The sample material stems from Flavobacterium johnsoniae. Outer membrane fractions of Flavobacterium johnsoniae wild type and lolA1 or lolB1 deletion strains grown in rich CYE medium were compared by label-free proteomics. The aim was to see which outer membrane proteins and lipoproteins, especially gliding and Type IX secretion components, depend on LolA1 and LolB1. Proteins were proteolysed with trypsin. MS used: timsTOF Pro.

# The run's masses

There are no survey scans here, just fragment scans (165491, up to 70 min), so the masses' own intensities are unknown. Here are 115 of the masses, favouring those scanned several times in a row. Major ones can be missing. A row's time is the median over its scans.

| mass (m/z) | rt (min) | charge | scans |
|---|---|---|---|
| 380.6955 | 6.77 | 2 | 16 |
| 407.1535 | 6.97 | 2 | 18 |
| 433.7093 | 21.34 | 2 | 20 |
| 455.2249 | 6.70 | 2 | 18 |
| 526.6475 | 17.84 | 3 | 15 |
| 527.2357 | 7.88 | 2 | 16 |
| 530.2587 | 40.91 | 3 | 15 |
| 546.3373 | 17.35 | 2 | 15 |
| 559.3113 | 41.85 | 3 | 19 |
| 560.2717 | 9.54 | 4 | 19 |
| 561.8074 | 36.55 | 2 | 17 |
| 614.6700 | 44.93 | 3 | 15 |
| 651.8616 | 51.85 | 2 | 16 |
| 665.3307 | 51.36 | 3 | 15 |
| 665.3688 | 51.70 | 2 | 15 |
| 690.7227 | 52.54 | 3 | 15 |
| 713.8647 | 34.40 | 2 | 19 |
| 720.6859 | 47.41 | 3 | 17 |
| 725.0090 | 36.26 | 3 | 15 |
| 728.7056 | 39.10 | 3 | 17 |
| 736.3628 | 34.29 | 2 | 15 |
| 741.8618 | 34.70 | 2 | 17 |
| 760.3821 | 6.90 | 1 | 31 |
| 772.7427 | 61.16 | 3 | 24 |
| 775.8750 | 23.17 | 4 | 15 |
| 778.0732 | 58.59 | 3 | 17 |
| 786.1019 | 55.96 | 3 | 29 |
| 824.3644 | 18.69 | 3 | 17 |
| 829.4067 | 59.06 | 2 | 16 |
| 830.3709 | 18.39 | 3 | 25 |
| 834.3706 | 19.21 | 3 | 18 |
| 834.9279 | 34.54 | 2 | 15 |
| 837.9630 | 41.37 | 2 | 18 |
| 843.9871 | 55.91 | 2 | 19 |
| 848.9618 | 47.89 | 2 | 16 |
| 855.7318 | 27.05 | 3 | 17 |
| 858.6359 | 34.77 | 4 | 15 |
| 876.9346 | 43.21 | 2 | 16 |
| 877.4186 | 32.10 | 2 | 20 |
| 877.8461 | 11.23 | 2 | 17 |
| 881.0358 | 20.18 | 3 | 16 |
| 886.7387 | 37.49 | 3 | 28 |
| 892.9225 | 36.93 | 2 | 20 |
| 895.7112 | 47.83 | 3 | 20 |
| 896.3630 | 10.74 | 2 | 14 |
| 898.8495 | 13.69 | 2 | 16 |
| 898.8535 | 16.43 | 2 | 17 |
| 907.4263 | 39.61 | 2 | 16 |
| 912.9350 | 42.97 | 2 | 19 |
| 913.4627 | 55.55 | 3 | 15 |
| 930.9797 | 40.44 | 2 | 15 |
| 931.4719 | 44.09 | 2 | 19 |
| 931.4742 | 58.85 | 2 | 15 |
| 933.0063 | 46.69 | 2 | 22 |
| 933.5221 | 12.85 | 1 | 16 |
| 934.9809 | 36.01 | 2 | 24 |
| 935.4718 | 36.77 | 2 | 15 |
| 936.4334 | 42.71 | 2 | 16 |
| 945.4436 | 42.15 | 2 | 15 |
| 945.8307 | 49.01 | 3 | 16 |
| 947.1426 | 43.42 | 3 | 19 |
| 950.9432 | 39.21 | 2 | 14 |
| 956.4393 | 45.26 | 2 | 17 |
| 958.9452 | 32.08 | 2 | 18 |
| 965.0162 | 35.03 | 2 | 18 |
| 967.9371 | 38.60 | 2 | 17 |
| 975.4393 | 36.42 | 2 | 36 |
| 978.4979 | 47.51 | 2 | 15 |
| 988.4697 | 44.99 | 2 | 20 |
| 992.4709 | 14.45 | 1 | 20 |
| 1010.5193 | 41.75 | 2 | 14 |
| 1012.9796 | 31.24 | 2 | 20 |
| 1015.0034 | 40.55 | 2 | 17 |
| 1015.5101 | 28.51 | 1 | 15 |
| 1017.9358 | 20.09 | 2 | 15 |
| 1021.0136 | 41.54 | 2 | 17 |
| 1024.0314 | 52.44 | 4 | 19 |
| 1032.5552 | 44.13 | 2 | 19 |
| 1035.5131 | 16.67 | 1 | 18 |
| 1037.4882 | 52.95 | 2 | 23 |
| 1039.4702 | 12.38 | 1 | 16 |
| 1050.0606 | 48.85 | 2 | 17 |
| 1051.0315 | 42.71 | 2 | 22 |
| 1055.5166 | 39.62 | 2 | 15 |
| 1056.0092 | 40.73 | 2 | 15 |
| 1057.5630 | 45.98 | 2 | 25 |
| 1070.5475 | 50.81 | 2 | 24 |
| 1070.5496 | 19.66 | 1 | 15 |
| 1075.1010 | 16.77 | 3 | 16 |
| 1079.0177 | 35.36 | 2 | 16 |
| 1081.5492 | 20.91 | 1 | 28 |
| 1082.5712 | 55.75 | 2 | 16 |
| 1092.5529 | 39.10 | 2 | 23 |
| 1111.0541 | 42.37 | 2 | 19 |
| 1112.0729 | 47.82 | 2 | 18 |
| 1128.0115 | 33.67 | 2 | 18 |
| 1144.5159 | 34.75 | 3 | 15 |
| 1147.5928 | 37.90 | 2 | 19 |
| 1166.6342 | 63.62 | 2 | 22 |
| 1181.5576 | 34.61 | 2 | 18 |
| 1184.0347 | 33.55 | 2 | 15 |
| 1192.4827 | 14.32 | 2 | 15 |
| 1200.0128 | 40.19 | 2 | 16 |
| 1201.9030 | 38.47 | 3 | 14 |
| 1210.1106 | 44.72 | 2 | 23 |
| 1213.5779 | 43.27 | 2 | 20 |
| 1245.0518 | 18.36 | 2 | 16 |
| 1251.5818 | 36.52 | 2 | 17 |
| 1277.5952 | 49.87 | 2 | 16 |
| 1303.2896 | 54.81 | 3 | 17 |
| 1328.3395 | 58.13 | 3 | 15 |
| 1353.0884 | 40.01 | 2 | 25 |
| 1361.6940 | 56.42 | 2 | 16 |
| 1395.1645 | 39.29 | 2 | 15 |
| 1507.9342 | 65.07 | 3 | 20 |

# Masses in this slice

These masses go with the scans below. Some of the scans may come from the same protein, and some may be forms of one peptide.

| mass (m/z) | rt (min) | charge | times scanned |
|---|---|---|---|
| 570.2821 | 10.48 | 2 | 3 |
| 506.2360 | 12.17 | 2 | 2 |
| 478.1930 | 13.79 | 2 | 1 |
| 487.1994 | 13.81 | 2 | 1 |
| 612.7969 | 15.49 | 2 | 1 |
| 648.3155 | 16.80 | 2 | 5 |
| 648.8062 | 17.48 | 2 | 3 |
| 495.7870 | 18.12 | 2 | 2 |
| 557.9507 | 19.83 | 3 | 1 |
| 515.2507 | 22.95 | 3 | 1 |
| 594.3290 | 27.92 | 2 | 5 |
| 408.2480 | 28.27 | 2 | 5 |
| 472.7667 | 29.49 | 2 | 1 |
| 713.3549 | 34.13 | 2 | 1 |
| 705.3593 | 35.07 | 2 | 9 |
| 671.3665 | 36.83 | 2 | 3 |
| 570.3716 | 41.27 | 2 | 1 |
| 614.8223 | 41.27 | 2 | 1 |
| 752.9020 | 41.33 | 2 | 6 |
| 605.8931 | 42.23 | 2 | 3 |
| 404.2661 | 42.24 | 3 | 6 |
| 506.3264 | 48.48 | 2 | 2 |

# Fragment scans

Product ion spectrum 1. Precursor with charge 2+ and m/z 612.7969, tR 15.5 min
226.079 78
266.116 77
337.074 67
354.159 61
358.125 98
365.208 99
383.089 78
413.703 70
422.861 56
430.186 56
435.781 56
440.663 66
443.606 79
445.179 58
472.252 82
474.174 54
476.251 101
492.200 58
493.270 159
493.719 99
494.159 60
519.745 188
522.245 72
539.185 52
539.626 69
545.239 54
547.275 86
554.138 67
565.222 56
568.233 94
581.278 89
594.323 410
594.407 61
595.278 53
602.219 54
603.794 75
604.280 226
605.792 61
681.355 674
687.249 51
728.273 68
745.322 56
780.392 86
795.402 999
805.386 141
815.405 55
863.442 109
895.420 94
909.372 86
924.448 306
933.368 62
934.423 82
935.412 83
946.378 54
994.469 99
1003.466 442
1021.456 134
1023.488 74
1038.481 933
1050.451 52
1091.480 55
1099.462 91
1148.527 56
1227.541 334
Putative peptide: SVNENSTQAFK
How sure: 0.99
Protein: YaiO beta-barrel domain-containing protein (Fjoh_3923, A5FCY8)
Peaks accounted for: 795.402 = y7; 1038.481 = y9; 681.355 = y6; 594.323 = y5; 924.448 = y8; 604.280 = precursor-NH3^2+; 519.745 = y9^2+; 493.270 = y4; 1021.456 = y9-NH3; 476.251 = y4-NH3; 603.794 = precursor-H2O^2+; 430.186 = b4

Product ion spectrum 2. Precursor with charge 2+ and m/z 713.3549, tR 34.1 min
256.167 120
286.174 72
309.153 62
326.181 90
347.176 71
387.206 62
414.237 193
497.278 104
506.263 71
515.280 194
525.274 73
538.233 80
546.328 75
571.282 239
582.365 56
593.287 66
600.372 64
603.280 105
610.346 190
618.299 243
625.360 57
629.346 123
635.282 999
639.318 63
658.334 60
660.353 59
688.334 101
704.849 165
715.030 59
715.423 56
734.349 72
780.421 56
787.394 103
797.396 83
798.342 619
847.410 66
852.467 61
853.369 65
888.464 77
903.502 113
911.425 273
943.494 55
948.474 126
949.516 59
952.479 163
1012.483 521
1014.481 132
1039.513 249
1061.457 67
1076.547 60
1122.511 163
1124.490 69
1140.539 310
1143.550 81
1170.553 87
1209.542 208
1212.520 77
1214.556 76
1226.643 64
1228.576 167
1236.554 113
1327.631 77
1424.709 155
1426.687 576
Putative peptide: TAIQTLYPM[Oxidation]TDR
How sure: 0.99
Protein: YaiO beta-barrel domain-containing protein (Fjoh_3923, A5FCY8)
Peaks accounted for: 635.282 = y5; 798.342 = y6; 1012.483 = y8; 1140.539 = y9; 911.425 = y7; 618.299 = y10-H2O^2+; 571.282 = y5-CH4SO; 515.280 = b5; 414.237 = b4; 610.346 = b6-H2O; 704.849 = precursor-NH3^2+; 1122.511 = y9-H2O; 948.474 = y8-CH4SO; 497.278 = b5-H2O; 538.233 = y4; 286.174 = b3; 734.349 = y6-CH4SO; 506.263 = int QTLY

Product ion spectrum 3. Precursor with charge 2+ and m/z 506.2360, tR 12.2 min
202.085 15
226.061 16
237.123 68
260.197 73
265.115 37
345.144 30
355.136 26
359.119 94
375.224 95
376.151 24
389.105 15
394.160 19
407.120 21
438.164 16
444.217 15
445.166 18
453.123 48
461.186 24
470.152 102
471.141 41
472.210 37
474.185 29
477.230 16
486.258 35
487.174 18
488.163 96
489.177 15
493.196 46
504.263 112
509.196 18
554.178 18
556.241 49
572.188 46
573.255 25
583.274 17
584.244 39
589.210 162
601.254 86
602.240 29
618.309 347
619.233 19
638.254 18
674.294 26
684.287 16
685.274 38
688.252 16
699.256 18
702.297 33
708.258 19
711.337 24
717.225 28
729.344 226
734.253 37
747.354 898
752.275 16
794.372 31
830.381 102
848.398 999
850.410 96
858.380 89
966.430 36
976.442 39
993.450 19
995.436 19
Putative peptide: YTENEDIK
How sure: 0.99
Protein: YaiO beta-barrel domain-containing protein (Fjoh_3923, A5FCY8)
Peaks accounted for: 848.398 = y7; 747.354 = y6; 618.309 = y5; 729.344 = y6-H2O; 504.263 = y4; 830.381 = y7-H2O; 488.163 = int ENED; 375.224 = y3; 359.119 = int NED; 260.197 = y2; 237.123 = a2; 265.115 = b2; 486.258 = y4-H2O; 474.185 = int TENE; 376.151 = b3-H2O; 619.233 = b5-H2O; 394.160 = b3; 752.275 = b6

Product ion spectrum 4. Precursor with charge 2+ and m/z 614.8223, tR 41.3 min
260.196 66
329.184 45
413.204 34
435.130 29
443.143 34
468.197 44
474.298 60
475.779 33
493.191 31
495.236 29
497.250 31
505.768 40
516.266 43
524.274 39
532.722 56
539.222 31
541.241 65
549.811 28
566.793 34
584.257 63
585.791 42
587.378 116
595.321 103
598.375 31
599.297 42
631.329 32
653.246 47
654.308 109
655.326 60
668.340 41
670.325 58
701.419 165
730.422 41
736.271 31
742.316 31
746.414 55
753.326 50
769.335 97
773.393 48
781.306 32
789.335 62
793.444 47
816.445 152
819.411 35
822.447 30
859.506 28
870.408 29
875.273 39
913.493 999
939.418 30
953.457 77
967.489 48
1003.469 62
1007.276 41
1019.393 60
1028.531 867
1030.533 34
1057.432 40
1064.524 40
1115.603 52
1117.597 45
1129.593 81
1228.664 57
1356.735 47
Putative peptide: VTDPDNIDVLK
How sure: 0.99
Protein: YaiO beta-barrel domain-containing protein (Fjoh_3923, A5FCY8)
Peaks accounted for: 913.493 = y8; 1028.531 = y9; 701.419 = y6; 816.445 = y7; 587.378 = y5; 654.308 = int PDNIDV; 1129.593 = y10; 260.196 = y2; 474.298 = y4; 1064.524 = b10-H2O; 505.768 = y9-H2O^2+; 413.204 = b4

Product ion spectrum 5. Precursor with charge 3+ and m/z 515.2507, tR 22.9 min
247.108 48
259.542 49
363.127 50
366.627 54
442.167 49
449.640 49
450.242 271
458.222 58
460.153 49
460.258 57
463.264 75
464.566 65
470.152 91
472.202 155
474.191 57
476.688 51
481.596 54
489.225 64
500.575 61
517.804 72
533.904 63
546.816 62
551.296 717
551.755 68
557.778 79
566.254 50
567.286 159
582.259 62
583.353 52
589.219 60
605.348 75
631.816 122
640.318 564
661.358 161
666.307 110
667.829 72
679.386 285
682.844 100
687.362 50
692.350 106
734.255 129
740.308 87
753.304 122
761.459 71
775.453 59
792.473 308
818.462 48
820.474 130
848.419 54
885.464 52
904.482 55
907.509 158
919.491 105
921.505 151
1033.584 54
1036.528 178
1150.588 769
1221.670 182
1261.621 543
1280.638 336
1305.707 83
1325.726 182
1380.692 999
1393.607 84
Relative to scan 3, this peptide measures about 532.27 Da heavier. Shifted by that mass: that scan's y2 to 792.473 (y7 here), y3 to 907.509 (y8 here), y4 to 1036.528 (y9 here), y5 to 1150.588 (y10 here), y7 to 1380.692 (y12 here).
Putative peptide: YTENEDIKTFAGR
How sure: 0.99
Protein: YaiO beta-barrel domain-containing protein (Fjoh_3923, A5FCY8)
Peaks accounted for: 1380.692 = y12; 1150.588 = y10; 551.296 = y5; 640.318 = y11^2+; 1261.621 = y11-H2O; 792.473 = y7; 679.386 = y6; 450.242 = y4; 1036.528 = y9; 567.286 = y10-NH3^2+; 907.509 = y8; 472.202 = int NEDI; 734.255 = b6-H2O; 631.816 = y11-NH3^2+; 775.453 = y7-NH3; 247.108 = b2-H2O

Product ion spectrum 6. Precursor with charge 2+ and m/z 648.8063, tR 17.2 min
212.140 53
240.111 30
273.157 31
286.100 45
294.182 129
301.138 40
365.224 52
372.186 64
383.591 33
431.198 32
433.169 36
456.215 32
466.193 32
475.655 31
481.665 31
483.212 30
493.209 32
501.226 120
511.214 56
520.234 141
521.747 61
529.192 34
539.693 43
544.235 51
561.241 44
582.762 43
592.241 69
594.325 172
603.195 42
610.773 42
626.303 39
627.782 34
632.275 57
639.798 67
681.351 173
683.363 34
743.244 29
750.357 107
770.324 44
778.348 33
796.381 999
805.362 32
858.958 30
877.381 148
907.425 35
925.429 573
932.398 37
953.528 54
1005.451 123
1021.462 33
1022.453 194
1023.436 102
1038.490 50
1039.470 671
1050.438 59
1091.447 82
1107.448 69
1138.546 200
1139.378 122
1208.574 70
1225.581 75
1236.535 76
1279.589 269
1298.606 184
Putative peptide: ASVNEN[Deamidated]STQAFK
How sure: 0.99
Protein: YaiO beta-barrel domain-containing protein (Fjoh_3923, A5FCY8)
Peaks accounted for: 796.381 = y7; 1039.470 = y9; 925.429 = y8; 1138.546 = y10; 1022.453 = y9-NH3; 681.351 = y6; 594.325 = y5; 520.234 = y9^2+; 294.182 = y2; 501.226 = b5; 1225.581 = y11; 639.798 = precursor-H2O^2+; 372.186 = b4; 365.224 = y3; 932.398 = b9; 907.425 = y8-H2O; 1021.462 = y9-H2O; 483.212 = b5-H2O

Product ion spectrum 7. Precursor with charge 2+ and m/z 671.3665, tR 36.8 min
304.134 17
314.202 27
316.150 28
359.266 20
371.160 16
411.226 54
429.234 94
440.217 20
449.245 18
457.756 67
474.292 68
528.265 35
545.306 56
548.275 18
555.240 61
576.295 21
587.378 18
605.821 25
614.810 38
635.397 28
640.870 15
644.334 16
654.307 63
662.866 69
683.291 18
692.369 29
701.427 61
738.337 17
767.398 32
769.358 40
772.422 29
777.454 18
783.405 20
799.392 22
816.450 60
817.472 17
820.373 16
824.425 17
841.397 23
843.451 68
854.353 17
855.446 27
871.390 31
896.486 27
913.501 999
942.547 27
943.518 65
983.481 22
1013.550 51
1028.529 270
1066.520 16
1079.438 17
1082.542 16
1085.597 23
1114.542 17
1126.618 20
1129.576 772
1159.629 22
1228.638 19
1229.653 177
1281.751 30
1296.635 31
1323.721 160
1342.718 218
Relative to scan 4, this peptide measures about 113.09 Da heavier. Shared peaks include scan 4's y4, y5, y6, y7, y8, y9 and y10.
Putative peptide: LVTDPDNIDVLK
How sure: 0.99
Protein: YaiO beta-barrel domain-containing protein (Fjoh_3923, A5FCY8)
Peaks accounted for: 913.501 = y8; 1129.576 = y10; 1028.529 = y9; 429.234 = b4; 662.866 = precursor-NH3^2+; 474.292 = y4; 654.307 = int PDNIDV; 701.427 = y6; 555.240 = int PDNID; 816.450 = y7; 411.226 = b4-H2O; 316.150 = int VTD; 314.202 = b3; 896.486 = y8-NH3; 605.821 = y11-H2O^2+; 983.481 = b9; 440.217 = int PDNI; 359.266 = y3; 1228.638 = y11; 587.378 = y5; 738.337 = b7-NH3; 1082.542 = b10

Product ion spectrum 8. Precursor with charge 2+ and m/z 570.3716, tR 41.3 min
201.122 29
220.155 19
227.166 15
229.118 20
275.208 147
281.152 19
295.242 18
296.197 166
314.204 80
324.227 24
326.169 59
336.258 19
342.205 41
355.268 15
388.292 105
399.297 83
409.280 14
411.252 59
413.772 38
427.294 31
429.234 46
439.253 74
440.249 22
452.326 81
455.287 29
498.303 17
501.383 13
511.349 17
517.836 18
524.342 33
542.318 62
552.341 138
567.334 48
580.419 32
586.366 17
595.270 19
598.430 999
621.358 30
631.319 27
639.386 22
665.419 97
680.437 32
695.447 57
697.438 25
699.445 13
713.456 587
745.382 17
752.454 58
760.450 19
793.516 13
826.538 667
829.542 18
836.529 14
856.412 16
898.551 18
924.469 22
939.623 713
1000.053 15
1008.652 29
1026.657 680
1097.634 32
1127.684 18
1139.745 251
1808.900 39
Putative peptide: LSLIDPLLKK
How sure: 0.99
Protein: YaiO beta-barrel domain-containing protein (Fjoh_3923, A5FCY8)
Peaks accounted for: 598.430 = y5; 939.623 = y8; 1026.657 = y9; 826.538 = y7; 713.456 = y6; 1139.745 = precursor; 296.197 = b3-H2O; 275.208 = y2; 388.292 = y3; 399.297 = a4; 452.326 = int PLLK; 314.204 = b3; 439.253 = int LIDP; 542.318 = b5; 326.169 = int IDP; 752.454 = b7; 695.447 = y6-H2O; 429.234 = int SLID; 342.205 = int LID; 413.772 = y7^2+; 427.294 = b4; 621.358 = b6-H2O; 201.122 = b2; 1008.652 = y9-H2O; 324.227 = int PLL; 229.118 = int ID; 355.268 = int LLK; 409.280 = b4-H2O

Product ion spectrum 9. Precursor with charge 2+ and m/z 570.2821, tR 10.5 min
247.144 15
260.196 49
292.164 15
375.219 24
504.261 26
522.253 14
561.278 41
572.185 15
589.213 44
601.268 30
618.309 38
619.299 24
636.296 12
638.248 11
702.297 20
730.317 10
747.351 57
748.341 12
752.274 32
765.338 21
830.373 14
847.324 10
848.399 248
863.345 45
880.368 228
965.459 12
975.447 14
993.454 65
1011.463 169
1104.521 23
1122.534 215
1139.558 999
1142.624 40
Against scan 3, this peptide measures about 128.09 Da heavier. Recurring here: that scan's y2, y3, y4, y5, y6 and y7. Shifted by that mass: that scan's b3 to 522.253 (b4 here), b6 to 880.368 (b7 here).
Putative peptide: KYTENEDIK
How sure: 0.99
Protein: YaiO beta-barrel domain-containing protein (Fjoh_3923, A5FCY8)
Peaks accounted for: 1139.558 = precursor; 848.399 = y7; 880.368 = b7; 1011.463 = y8; 993.454 = b8; 747.351 = y6; 260.196 = y2; 863.345 = b7-NH3; 561.278 = precursor-H2O^2+; 618.309 = y5; 504.261 = y4; 375.219 = y3; 765.338 = b6; 292.164 = b2; 975.447 = b8-H2O; 830.373 = y7-H2O; 522.253 = b4; 965.459 = a8; 636.296 = b5; 730.317 = y6-NH3

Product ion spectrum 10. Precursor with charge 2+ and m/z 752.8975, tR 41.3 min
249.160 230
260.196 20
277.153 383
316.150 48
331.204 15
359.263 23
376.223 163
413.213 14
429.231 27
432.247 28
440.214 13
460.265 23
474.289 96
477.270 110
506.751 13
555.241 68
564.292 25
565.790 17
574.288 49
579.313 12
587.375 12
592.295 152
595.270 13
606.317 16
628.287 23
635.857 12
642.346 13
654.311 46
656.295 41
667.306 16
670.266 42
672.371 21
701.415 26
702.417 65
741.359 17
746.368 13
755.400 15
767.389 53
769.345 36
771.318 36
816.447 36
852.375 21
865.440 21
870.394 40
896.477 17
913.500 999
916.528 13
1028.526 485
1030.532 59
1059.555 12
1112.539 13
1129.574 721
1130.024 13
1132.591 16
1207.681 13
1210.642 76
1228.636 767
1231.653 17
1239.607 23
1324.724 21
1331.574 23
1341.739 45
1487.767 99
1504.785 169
Compared with scan 7, this peptide measures about 163.06 Da heavier. The peaks in common include that scan's y4, y5, y6, y7, y8, y9, y10 and y11. Shifted by that mass: that scan's b3 to 477.270 (b4 here), b4 to 592.295 (b5 here).
Putative peptide: YLVTDPDNIDVLK
How sure: 0.99
Protein: YaiO beta-barrel domain-containing protein (Fjoh_3923, A5FCY8)
Peaks accounted for: 913.500 = y8; 1228.636 = y11; 1129.574 = y10; 1028.526 = y9; 277.153 = b2; 249.160 = a2; 1504.785 = precursor; 376.223 = b3; 592.295 = b5; 477.270 = b4; 474.289 = y4; 1210.642 = y11-H2O; 555.241 = int PDNID; 574.288 = b5-H2O; 316.150 = int VTD; 654.311 = int PDNIDV; 1341.739 = y12; 816.447 = y7; 429.231 = int LVTD; 701.415 = y6; 359.263 = y3; 260.196 = y2; 896.477 = y8-NH3; 606.317 = y11-NH3^2+; 1112.539 = y10-NH3; 440.214 = int PDNI; 587.375 = y5

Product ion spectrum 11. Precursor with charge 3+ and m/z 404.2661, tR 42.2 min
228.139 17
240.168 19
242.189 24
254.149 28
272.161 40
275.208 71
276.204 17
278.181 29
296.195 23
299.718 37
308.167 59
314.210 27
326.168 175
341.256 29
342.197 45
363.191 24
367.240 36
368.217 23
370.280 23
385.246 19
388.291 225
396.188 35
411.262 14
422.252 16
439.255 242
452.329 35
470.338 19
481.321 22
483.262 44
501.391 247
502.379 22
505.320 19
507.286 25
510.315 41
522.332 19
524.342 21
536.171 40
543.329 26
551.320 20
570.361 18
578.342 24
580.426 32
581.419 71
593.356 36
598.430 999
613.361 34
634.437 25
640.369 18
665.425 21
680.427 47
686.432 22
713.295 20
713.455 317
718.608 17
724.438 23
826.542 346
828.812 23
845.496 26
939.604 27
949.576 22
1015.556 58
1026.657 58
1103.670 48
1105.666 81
Compared with scan 8, the neutral mass is about 71.05 Da heavier. Shared peaks include that scan's y2, y3, y5, y6, y7 and y9. Moved by the same mass: scan 8's b3 to 385.246 (b4 here), b5 to 613.361 (b6 here).
Putative peptide: ALSLIDPLLKK
How sure: 0.99
Protein: YaiO beta-barrel domain-containing protein (Fjoh_3923, A5FCY8)
Peaks accounted for: 598.430 = y5; 826.542 = y7; 713.455 = y6; 439.255 = int LIDP; 388.291 = y3; 275.208 = y2; 1026.657 = y9; 272.161 = b3; 299.718 = y5^2+; 613.361 = b6; 254.149 = b3-H2O; 314.210 = int LSL; 242.189 = int LK; 296.195 = int LSL-H2O; 370.280 = y3-H2O; 385.246 = b4; 505.320 = y9-NH3^2+

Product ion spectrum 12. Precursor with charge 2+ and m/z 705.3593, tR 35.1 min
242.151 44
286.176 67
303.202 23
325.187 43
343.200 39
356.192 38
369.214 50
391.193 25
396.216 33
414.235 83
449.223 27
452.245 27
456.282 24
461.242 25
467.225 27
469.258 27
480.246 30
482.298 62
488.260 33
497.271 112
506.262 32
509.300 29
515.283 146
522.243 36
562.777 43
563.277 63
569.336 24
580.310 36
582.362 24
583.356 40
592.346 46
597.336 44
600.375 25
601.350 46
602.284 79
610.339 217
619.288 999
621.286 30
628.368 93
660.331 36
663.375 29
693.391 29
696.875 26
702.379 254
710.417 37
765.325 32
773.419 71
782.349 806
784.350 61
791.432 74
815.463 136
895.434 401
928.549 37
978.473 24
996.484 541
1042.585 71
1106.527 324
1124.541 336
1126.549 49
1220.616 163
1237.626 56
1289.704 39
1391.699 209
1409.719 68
Relative to scan 2, this peptide measures about 15.99 Da lighter. Recurring here: that scan's b3, b4 and b5. Moved by the same mass: that scan's y5 to 619.288, y6 to 782.349, y7 to 895.434, y8 to 996.484, y9 to 1124.541.
Putative peptide: TAIQTLYPMTDR
How sure: 0.99
Protein: YaiO beta-barrel domain-containing protein (Fjoh_3923, A5FCY8)
Peaks accounted for: 619.288 = y5; 782.349 = y6; 996.484 = y8; 895.434 = y7; 1124.541 = y9; 1106.527 = y9-H2O; 515.283 = b5; 497.271 = b5-H2O; 628.368 = b6; 414.235 = b4; 791.432 = b7; 773.419 = b7-H2O; 1409.719 = precursor; 286.176 = b3; 1237.626 = y10; 242.151 = int IQ; 562.777 = y9^2+; 325.187 = int IQT-H2O; 343.200 = int IQT; 765.325 = y6-NH3; 506.262 = int QTLY; 391.193 = y3; 600.375 = a6; 456.282 = int IQTL; 978.473 = y8-H2O

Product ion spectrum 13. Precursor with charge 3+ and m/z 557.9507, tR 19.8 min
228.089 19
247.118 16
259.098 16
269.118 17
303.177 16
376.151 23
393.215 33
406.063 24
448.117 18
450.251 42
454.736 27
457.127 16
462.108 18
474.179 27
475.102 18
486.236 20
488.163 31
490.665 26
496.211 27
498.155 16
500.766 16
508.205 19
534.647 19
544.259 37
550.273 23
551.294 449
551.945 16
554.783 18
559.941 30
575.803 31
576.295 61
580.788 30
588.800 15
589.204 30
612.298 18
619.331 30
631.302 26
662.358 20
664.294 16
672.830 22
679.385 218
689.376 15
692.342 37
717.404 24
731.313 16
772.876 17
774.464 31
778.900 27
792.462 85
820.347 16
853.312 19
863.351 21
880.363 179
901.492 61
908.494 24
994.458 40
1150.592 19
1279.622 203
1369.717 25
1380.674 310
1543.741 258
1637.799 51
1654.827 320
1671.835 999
Relative to scan 5, this peptide measures about 128.10 Da heavier. Recurring here: that scan's y4, y5, y6, y7, y10 and y12.
Putative peptide: KYTENEDIKTFAGR
How sure: 0.99
Protein: YaiO beta-barrel domain-containing protein (Fjoh_3923, A5FCY8)
Peaks accounted for: 1671.835 = precursor; 551.294 = y5; 1380.674 = y12; 1543.741 = y13; 679.385 = y6; 1279.622 = y11; 880.363 = b7; 792.462 = y7; 450.251 = y4; 393.215 = b3; 575.803 = y10^2+; 774.464 = y7-H2O; 488.163 = int ENED; 631.302 = y11-H2O^2+; 863.351 = b7-NH3; 662.358 = y6-NH3; 508.205 = int YTEN; 1150.592 = y10; 303.177 = y3; 551.945 = precursor-H2O^3+

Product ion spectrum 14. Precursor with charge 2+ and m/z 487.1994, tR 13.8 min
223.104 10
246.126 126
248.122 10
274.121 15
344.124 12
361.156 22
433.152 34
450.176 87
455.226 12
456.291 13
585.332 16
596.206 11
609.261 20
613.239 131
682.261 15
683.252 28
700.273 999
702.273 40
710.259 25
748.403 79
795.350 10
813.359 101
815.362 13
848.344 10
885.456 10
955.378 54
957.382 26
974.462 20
Putative peptide: C[Carbamidomethyl]ISYC[Carbamidomethyl]DR
How sure: 0.99
Protein: YaiO beta-barrel domain-containing protein (Fjoh_3923, A5FCY8)
Peaks accounted for: 700.273 = y5; 613.239 = y4; 246.126 = a2; 813.359 = y6; 450.176 = y3; 433.152 = y3-NH3; 683.252 = y5-NH3; 361.156 = b3; 274.121 = b2; 682.261 = y5-H2O; 596.206 = y4-NH3; 795.350 = y6-H2O

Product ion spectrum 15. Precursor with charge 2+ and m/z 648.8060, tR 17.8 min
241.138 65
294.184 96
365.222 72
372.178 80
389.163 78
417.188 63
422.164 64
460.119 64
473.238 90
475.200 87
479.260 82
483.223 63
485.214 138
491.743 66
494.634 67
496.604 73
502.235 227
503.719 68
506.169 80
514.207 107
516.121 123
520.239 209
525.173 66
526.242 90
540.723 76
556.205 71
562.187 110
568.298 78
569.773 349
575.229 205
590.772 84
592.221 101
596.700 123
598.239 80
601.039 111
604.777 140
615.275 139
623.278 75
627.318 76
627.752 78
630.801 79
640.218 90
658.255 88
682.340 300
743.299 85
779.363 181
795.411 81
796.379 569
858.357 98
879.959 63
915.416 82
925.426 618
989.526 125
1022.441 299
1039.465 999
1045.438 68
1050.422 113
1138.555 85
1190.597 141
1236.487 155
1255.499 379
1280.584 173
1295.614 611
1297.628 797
The same precursor as scan 6. A modification may sit on another residue here, which would move the fragments between the two sites. Shared peaks include scan 6's y2, y3, y7, y8, y9, y9^2+ and y10.
Putative peptide: ASVNENSTQ[Deamidated]AFK
How sure: 0.95
Protein: YaiO beta-barrel domain-containing protein (Fjoh_3923, A5FCY8)
Peaks accounted for: 1039.465 = y9; 925.426 = y8; 796.379 = y7; 569.773 = y10^2+; 682.340 = y6; 1022.441 = y9-NH3; 520.239 = y9^2+; 779.363 = y7-NH3; 604.777 = y11-NH3^2+; 615.275 = b6; 294.184 = y2; 1138.555 = y10; 598.239 = b6-NH3; 365.222 = y3; 483.223 = b5-H2O

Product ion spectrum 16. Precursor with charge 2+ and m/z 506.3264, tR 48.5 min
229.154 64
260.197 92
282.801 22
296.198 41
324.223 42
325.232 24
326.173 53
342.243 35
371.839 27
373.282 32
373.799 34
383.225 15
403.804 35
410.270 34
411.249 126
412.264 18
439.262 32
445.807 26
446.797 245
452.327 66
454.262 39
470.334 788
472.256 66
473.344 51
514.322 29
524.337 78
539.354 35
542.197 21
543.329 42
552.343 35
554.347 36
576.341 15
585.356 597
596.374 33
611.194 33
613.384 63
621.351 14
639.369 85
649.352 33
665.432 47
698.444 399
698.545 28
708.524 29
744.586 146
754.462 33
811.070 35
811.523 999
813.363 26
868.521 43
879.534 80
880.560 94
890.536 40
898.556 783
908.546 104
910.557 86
Compared with scan 8, this peptide measures about 128.09 Da lighter. Shifted by that mass: scan 8's y3 to 260.197 (y2 here), y5 to 470.334 (y4 here), y6 to 585.356 (y5 here), y7 to 698.444 (y6 here), y8 to 811.523 (y7 here).
Putative peptide: LSLIDPLLK
How sure: 0.99
Protein: YaiO beta-barrel domain-containing protein (Fjoh_3923, A5FCY8)
Peaks accounted for: 811.523 = y7; 470.334 = y4; 898.556 = y8; 585.356 = y5; 698.444 = y6; 880.560 = y8-H2O; 260.197 = y2; 639.369 = b6; 326.173 = int IDP; 296.198 = b3-H2O; 373.282 = y3; 621.351 = b6-H2O

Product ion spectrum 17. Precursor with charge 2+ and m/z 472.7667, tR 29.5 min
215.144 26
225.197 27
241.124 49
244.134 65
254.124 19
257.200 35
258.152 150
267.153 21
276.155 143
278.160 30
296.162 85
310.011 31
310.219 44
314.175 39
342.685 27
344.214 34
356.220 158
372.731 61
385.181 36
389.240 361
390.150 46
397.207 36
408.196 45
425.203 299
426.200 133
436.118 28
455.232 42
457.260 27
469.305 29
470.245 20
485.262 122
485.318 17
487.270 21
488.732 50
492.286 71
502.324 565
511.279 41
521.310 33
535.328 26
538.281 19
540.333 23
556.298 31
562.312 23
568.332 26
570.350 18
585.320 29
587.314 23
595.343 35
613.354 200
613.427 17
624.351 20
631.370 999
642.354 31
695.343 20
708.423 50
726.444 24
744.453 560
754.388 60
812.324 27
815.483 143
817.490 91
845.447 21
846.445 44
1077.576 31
Putative peptide: EALEIIEK
How sure: 0.99
Protein: YaiO beta-barrel domain-containing protein (Fjoh_3923, A5FCY8)
Peaks accounted for: 631.370 = y5; 502.324 = y4; 744.453 = y6; 389.240 = y3; 425.203 = b4-H2O; 613.354 = y5-H2O; 356.220 = int LEI; 815.483 = y7; 276.155 = y2; 485.262 = int EIIE; 296.162 = b3-H2O; 372.731 = y6^2+; 314.175 = b3; 556.298 = b5; 469.305 = int LEII; 726.444 = y6-H2O; 538.281 = b5-H2O

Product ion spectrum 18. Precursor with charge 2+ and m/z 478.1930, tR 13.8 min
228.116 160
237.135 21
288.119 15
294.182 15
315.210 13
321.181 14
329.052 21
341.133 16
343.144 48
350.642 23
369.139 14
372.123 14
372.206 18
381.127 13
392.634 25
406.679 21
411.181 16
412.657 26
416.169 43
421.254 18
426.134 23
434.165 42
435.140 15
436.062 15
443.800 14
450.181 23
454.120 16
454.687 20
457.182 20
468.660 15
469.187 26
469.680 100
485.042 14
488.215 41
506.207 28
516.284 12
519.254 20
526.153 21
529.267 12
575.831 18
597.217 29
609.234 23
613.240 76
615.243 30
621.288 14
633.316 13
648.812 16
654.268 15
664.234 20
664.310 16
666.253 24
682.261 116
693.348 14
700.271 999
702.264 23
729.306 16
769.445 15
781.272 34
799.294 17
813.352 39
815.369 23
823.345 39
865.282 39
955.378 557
Putative peptide: no reliable match

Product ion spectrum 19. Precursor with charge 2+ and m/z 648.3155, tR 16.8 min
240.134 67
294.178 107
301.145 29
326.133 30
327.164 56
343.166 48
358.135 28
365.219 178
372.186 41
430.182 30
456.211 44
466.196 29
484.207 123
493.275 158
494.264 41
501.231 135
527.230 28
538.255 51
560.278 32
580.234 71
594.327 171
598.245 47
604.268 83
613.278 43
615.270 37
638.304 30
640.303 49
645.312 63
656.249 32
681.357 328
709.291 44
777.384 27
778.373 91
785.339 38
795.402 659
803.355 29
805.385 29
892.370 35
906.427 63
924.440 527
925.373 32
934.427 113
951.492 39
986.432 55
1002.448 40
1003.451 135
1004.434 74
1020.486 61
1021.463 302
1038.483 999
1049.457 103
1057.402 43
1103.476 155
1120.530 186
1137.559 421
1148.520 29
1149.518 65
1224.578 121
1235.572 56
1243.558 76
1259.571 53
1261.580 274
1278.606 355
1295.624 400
Relative to scan 15, this peptide measures about 0.98 Da lighter. Shared peaks include scan 15's b6, y2 and y3. Moved by the same mass: scan 15's y6 to 681.357, y7 to 795.402, y8 to 924.440, y9 to 1038.483, y10 to 1137.559.
Putative peptide: ASVNENSTQAFK
How sure: 0.99
Protein: YaiO beta-barrel domain-containing protein (Fjoh_3923, A5FCY8)
Peaks accounted for: 1038.483 = y9; 795.402 = y7; 924.440 = y8; 1137.559 = y10; 1295.624 = precursor; 681.357 = y6; 1021.463 = y9-NH3; 1120.530 = y10-NH3; 365.219 = y3; 594.327 = y5; 493.275 = y4; 501.231 = b5; 484.207 = b5-NH3; 1224.578 = y11; 294.178 = y2; 778.373 = y7-NH3; 240.134 = b3-H2O; 1149.518 = b11; 906.427 = y8-H2O; 1020.486 = y9-H2O; 598.245 = b6-NH3; 372.186 = b4; 1002.448 = b10; 785.339 = b8-H2O; 615.270 = b6; 560.278 = y10-H2O^2+; 803.355 = b8; 358.135 = int NEN; 777.384 = y7-H2O

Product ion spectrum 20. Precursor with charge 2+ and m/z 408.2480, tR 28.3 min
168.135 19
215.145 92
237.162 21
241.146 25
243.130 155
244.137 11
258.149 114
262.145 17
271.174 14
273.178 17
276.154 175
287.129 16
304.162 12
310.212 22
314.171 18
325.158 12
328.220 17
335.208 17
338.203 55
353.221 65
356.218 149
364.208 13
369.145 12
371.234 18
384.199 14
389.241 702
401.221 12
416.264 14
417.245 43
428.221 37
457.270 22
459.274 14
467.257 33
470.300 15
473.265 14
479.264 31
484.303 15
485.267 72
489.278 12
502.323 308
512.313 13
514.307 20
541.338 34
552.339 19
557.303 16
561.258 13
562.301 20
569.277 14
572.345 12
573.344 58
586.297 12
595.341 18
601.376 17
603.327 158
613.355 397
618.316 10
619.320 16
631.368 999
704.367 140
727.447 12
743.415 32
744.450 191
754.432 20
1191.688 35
Putative peptide: AIEILEK
How sure: 0.45
Runners-up: ALEIIEK - 0.45
Protein: YaiO beta-barrel domain-containing protein (Fjoh_3923, A5FCY8)
Fragments explained for the first candidate: 631.368 = y5; 389.241 = y3; 613.355 = y5-H2O; 502.323 = y4; 744.450 = y6; 276.154 = y2; 356.218 = int IEI; 258.149 = y2-H2O; 314.171 = b3; 371.234 = y3-H2O

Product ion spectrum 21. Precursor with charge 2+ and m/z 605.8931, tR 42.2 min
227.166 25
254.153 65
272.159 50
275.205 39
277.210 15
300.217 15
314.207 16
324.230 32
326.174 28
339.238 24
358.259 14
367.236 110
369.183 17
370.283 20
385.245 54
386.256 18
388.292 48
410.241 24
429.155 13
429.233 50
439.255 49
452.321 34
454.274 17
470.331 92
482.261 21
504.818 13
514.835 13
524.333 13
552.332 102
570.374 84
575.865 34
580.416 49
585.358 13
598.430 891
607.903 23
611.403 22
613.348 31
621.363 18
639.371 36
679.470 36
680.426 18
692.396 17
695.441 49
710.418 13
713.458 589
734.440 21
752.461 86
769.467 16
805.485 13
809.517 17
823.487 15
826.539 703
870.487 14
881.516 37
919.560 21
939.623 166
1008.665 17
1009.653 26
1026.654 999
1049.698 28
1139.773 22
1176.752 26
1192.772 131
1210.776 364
Same neutral mass as scan 11, in a different charge state and at about the same time. Recurring here: that scan's b4, b6, y2, y3, y5, y6, y7 and y9.
Putative peptide: ALSLIDPLLKK
How sure: 0.99
Protein: YaiO beta-barrel domain-containing protein (Fjoh_3923, A5FCY8)
Peaks accounted for: 1026.654 = y9; 598.430 = y5; 826.539 = y7; 713.458 = y6; 1210.776 = precursor; 939.623 = y8; 367.236 = b4-H2O; 570.374 = y10^2+; 254.153 = b3-H2O; 385.245 = b4; 429.233 = int SLID; 272.159 = b3; 439.255 = int LIDP; 695.441 = y6-H2O; 388.292 = y3; 275.205 = y2; 452.321 = int PLLK; 324.230 = int PLL; 613.348 = b6; 370.283 = y3-H2O; 692.396 = b7-H2O; 809.517 = y7-NH3; 314.207 = int LSL; 823.487 = b8; 710.418 = b7; 524.333 = b10-NH3^2+; 805.485 = b8-H2O; 504.818 = y9-H2O^2+; 585.358 = a6

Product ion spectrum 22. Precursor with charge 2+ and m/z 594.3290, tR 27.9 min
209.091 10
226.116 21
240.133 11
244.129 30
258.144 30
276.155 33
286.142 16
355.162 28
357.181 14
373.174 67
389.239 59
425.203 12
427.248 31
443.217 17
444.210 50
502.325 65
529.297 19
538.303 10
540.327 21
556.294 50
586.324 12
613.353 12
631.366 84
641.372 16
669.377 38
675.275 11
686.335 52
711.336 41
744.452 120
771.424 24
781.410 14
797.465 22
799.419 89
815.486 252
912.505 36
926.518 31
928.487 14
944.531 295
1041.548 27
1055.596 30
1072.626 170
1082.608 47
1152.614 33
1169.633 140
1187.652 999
Against scan 17, the neutral mass is about 243.12 Da heavier. Recurring here: scan 17's y2, y3, y4, y5, y6 and y7. Shifted by that mass: that scan's b5 to 799.419 (b7 here).
Putative peptide: DKEALEIIEK
How sure: 0.99
Protein: YaiO beta-barrel domain-containing protein (Fjoh_3923, A5FCY8)
Peaks accounted for: 1187.652 = precursor; 944.531 = y8; 815.486 = y7; 1072.626 = y9; 744.452 = y6; 799.419 = b7; 631.366 = y5; 373.174 = b3; 502.325 = y4; 389.239 = y3; 686.335 = b6; 444.210 = b4; 912.505 = b8; 276.155 = y2; 926.518 = y8-H2O; 244.129 = b2; 258.144 = y2-H2O; 1055.596 = y9-NH3; 355.162 = b3-H2O; 1041.548 = b9; 771.424 = a7; 226.116 = b2-H2O; 443.217 = int EALE; 781.410 = b7-H2O; 613.353 = y5-H2O

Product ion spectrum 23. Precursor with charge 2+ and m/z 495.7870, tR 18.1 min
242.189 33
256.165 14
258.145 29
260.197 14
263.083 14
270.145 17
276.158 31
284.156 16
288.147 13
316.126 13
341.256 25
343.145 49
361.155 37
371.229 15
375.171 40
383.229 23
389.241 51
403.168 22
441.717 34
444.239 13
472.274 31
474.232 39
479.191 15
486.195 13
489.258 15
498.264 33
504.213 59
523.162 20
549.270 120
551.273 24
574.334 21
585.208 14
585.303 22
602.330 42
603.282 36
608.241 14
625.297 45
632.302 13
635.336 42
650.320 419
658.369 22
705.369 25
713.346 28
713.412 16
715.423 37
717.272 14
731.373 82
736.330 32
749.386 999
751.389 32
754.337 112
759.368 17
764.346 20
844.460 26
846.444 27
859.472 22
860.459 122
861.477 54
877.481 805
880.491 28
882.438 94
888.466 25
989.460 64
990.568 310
Putative peptide: IKVTC[Carbamidomethyl]LEK
How sure: 0.99
Protein: YaiO beta-barrel domain-containing protein (Fjoh_3923, A5FCY8)
Peaks accounted for: 749.386 = y6; 877.481 = y7; 650.320 = y5; 990.568 = precursor; 860.459 = y7-NH3; 549.270 = y4; 731.373 = y6-H2O; 504.213 = int TC[Carbamidomethyl]LE; 389.241 = y3; 343.145 = int VTC[Carbamidomethyl]-H2O; 602.330 = b5; 375.171 = int TC[Carbamidomethyl]L; 715.423 = b6; 361.155 = int VTC[Carbamidomethyl]; 242.189 = b2; 276.158 = y2; 258.145 = y2-H2O; 844.460 = b7; 341.256 = b3; 859.472 = y7-H2O; 403.168 = int C[Carbamidomethyl]LE; 585.303 = b5-NH3; 371.229 = y3-H2O; 632.302 = y5-H2O

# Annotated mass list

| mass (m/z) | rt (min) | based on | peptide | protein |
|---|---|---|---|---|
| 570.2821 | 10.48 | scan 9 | KYTENEDIK | YaiO beta-barrel domain-containing protein (A5FCY8) |
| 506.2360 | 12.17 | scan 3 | YTENEDIK | YaiO beta-barrel domain-containing protein (A5FCY8) |
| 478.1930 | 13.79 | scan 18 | unknown | - |
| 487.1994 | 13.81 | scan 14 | C[Carbamidomethyl]ISYC[Carbamidomethyl]DR | YaiO beta-barrel domain-containing protein (A5FCY8) |
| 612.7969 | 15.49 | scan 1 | SVNENSTQAFK | YaiO beta-barrel domain-containing protein (A5FCY8) |
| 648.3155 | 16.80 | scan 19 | ASVNENSTQAFK | YaiO beta-barrel domain-containing protein (A5FCY8) |
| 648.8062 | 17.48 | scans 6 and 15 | ASVNEN[Deamidated]STQAFK | YaiO beta-barrel domain-containing protein (A5FCY8) |
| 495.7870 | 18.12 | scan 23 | IKVTC[Carbamidomethyl]LEK | YaiO beta-barrel domain-containing protein (A5FCY8) |
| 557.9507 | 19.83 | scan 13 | KYTENEDIKTFAGR | YaiO beta-barrel domain-containing protein (A5FCY8) |
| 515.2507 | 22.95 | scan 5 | YTENEDIKTFAGR | YaiO beta-barrel domain-containing protein (A5FCY8) |
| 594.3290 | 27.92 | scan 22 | DKEALEIIEK | YaiO beta-barrel domain-containing protein (A5FCY8) |
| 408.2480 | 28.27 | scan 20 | AIEILEK (I or L uncertain) | YaiO beta-barrel domain-containing protein (A5FCY8) |
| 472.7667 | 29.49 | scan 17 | EALEIIEK | YaiO beta-barrel domain-containing protein (A5FCY8) |
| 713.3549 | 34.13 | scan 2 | TAIQTLYPM[Oxidation]TDR | YaiO beta-barrel domain-containing protein (A5FCY8) |
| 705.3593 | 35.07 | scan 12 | TAIQTLYPMTDR | YaiO beta-barrel domain-containing protein (A5FCY8) |
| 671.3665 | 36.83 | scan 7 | LVTDPDNIDVLK | YaiO beta-barrel domain-containing protein (A5FCY8) |
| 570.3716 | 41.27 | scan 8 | LSLIDPLLKK | YaiO beta-barrel domain-containing protein (A5FCY8) |
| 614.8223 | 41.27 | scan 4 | VTDPDNIDVLK | YaiO beta-barrel domain-containing protein (A5FCY8) |
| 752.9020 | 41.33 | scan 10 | YLVTDPDNIDVLK | YaiO beta-barrel domain-containing protein (A5FCY8) |
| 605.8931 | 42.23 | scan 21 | ALSLIDPLLKK | YaiO beta-barrel domain-containing protein (A5FCY8) |
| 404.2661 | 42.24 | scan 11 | ALSLIDPLLKK | YaiO beta-barrel domain-containing protein (A5FCY8) |
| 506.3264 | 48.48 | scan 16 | LSLIDPLLK | YaiO beta-barrel domain-containing protein (A5FCY8) |

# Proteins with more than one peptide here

- Scans 1, 2, 3, 4, 5, 6, 7, 8, 9, 10, 11, 12, 13, 14, 15, 16, 17, 19, 20, 21, 22 and 23: 18 peptides of YaiO beta-barrel domain-containing protein (Fjoh_3923, A5FCY8). These scans cover residues 43-66, 76-87, 111-138 and 142-163 of its 404 residues.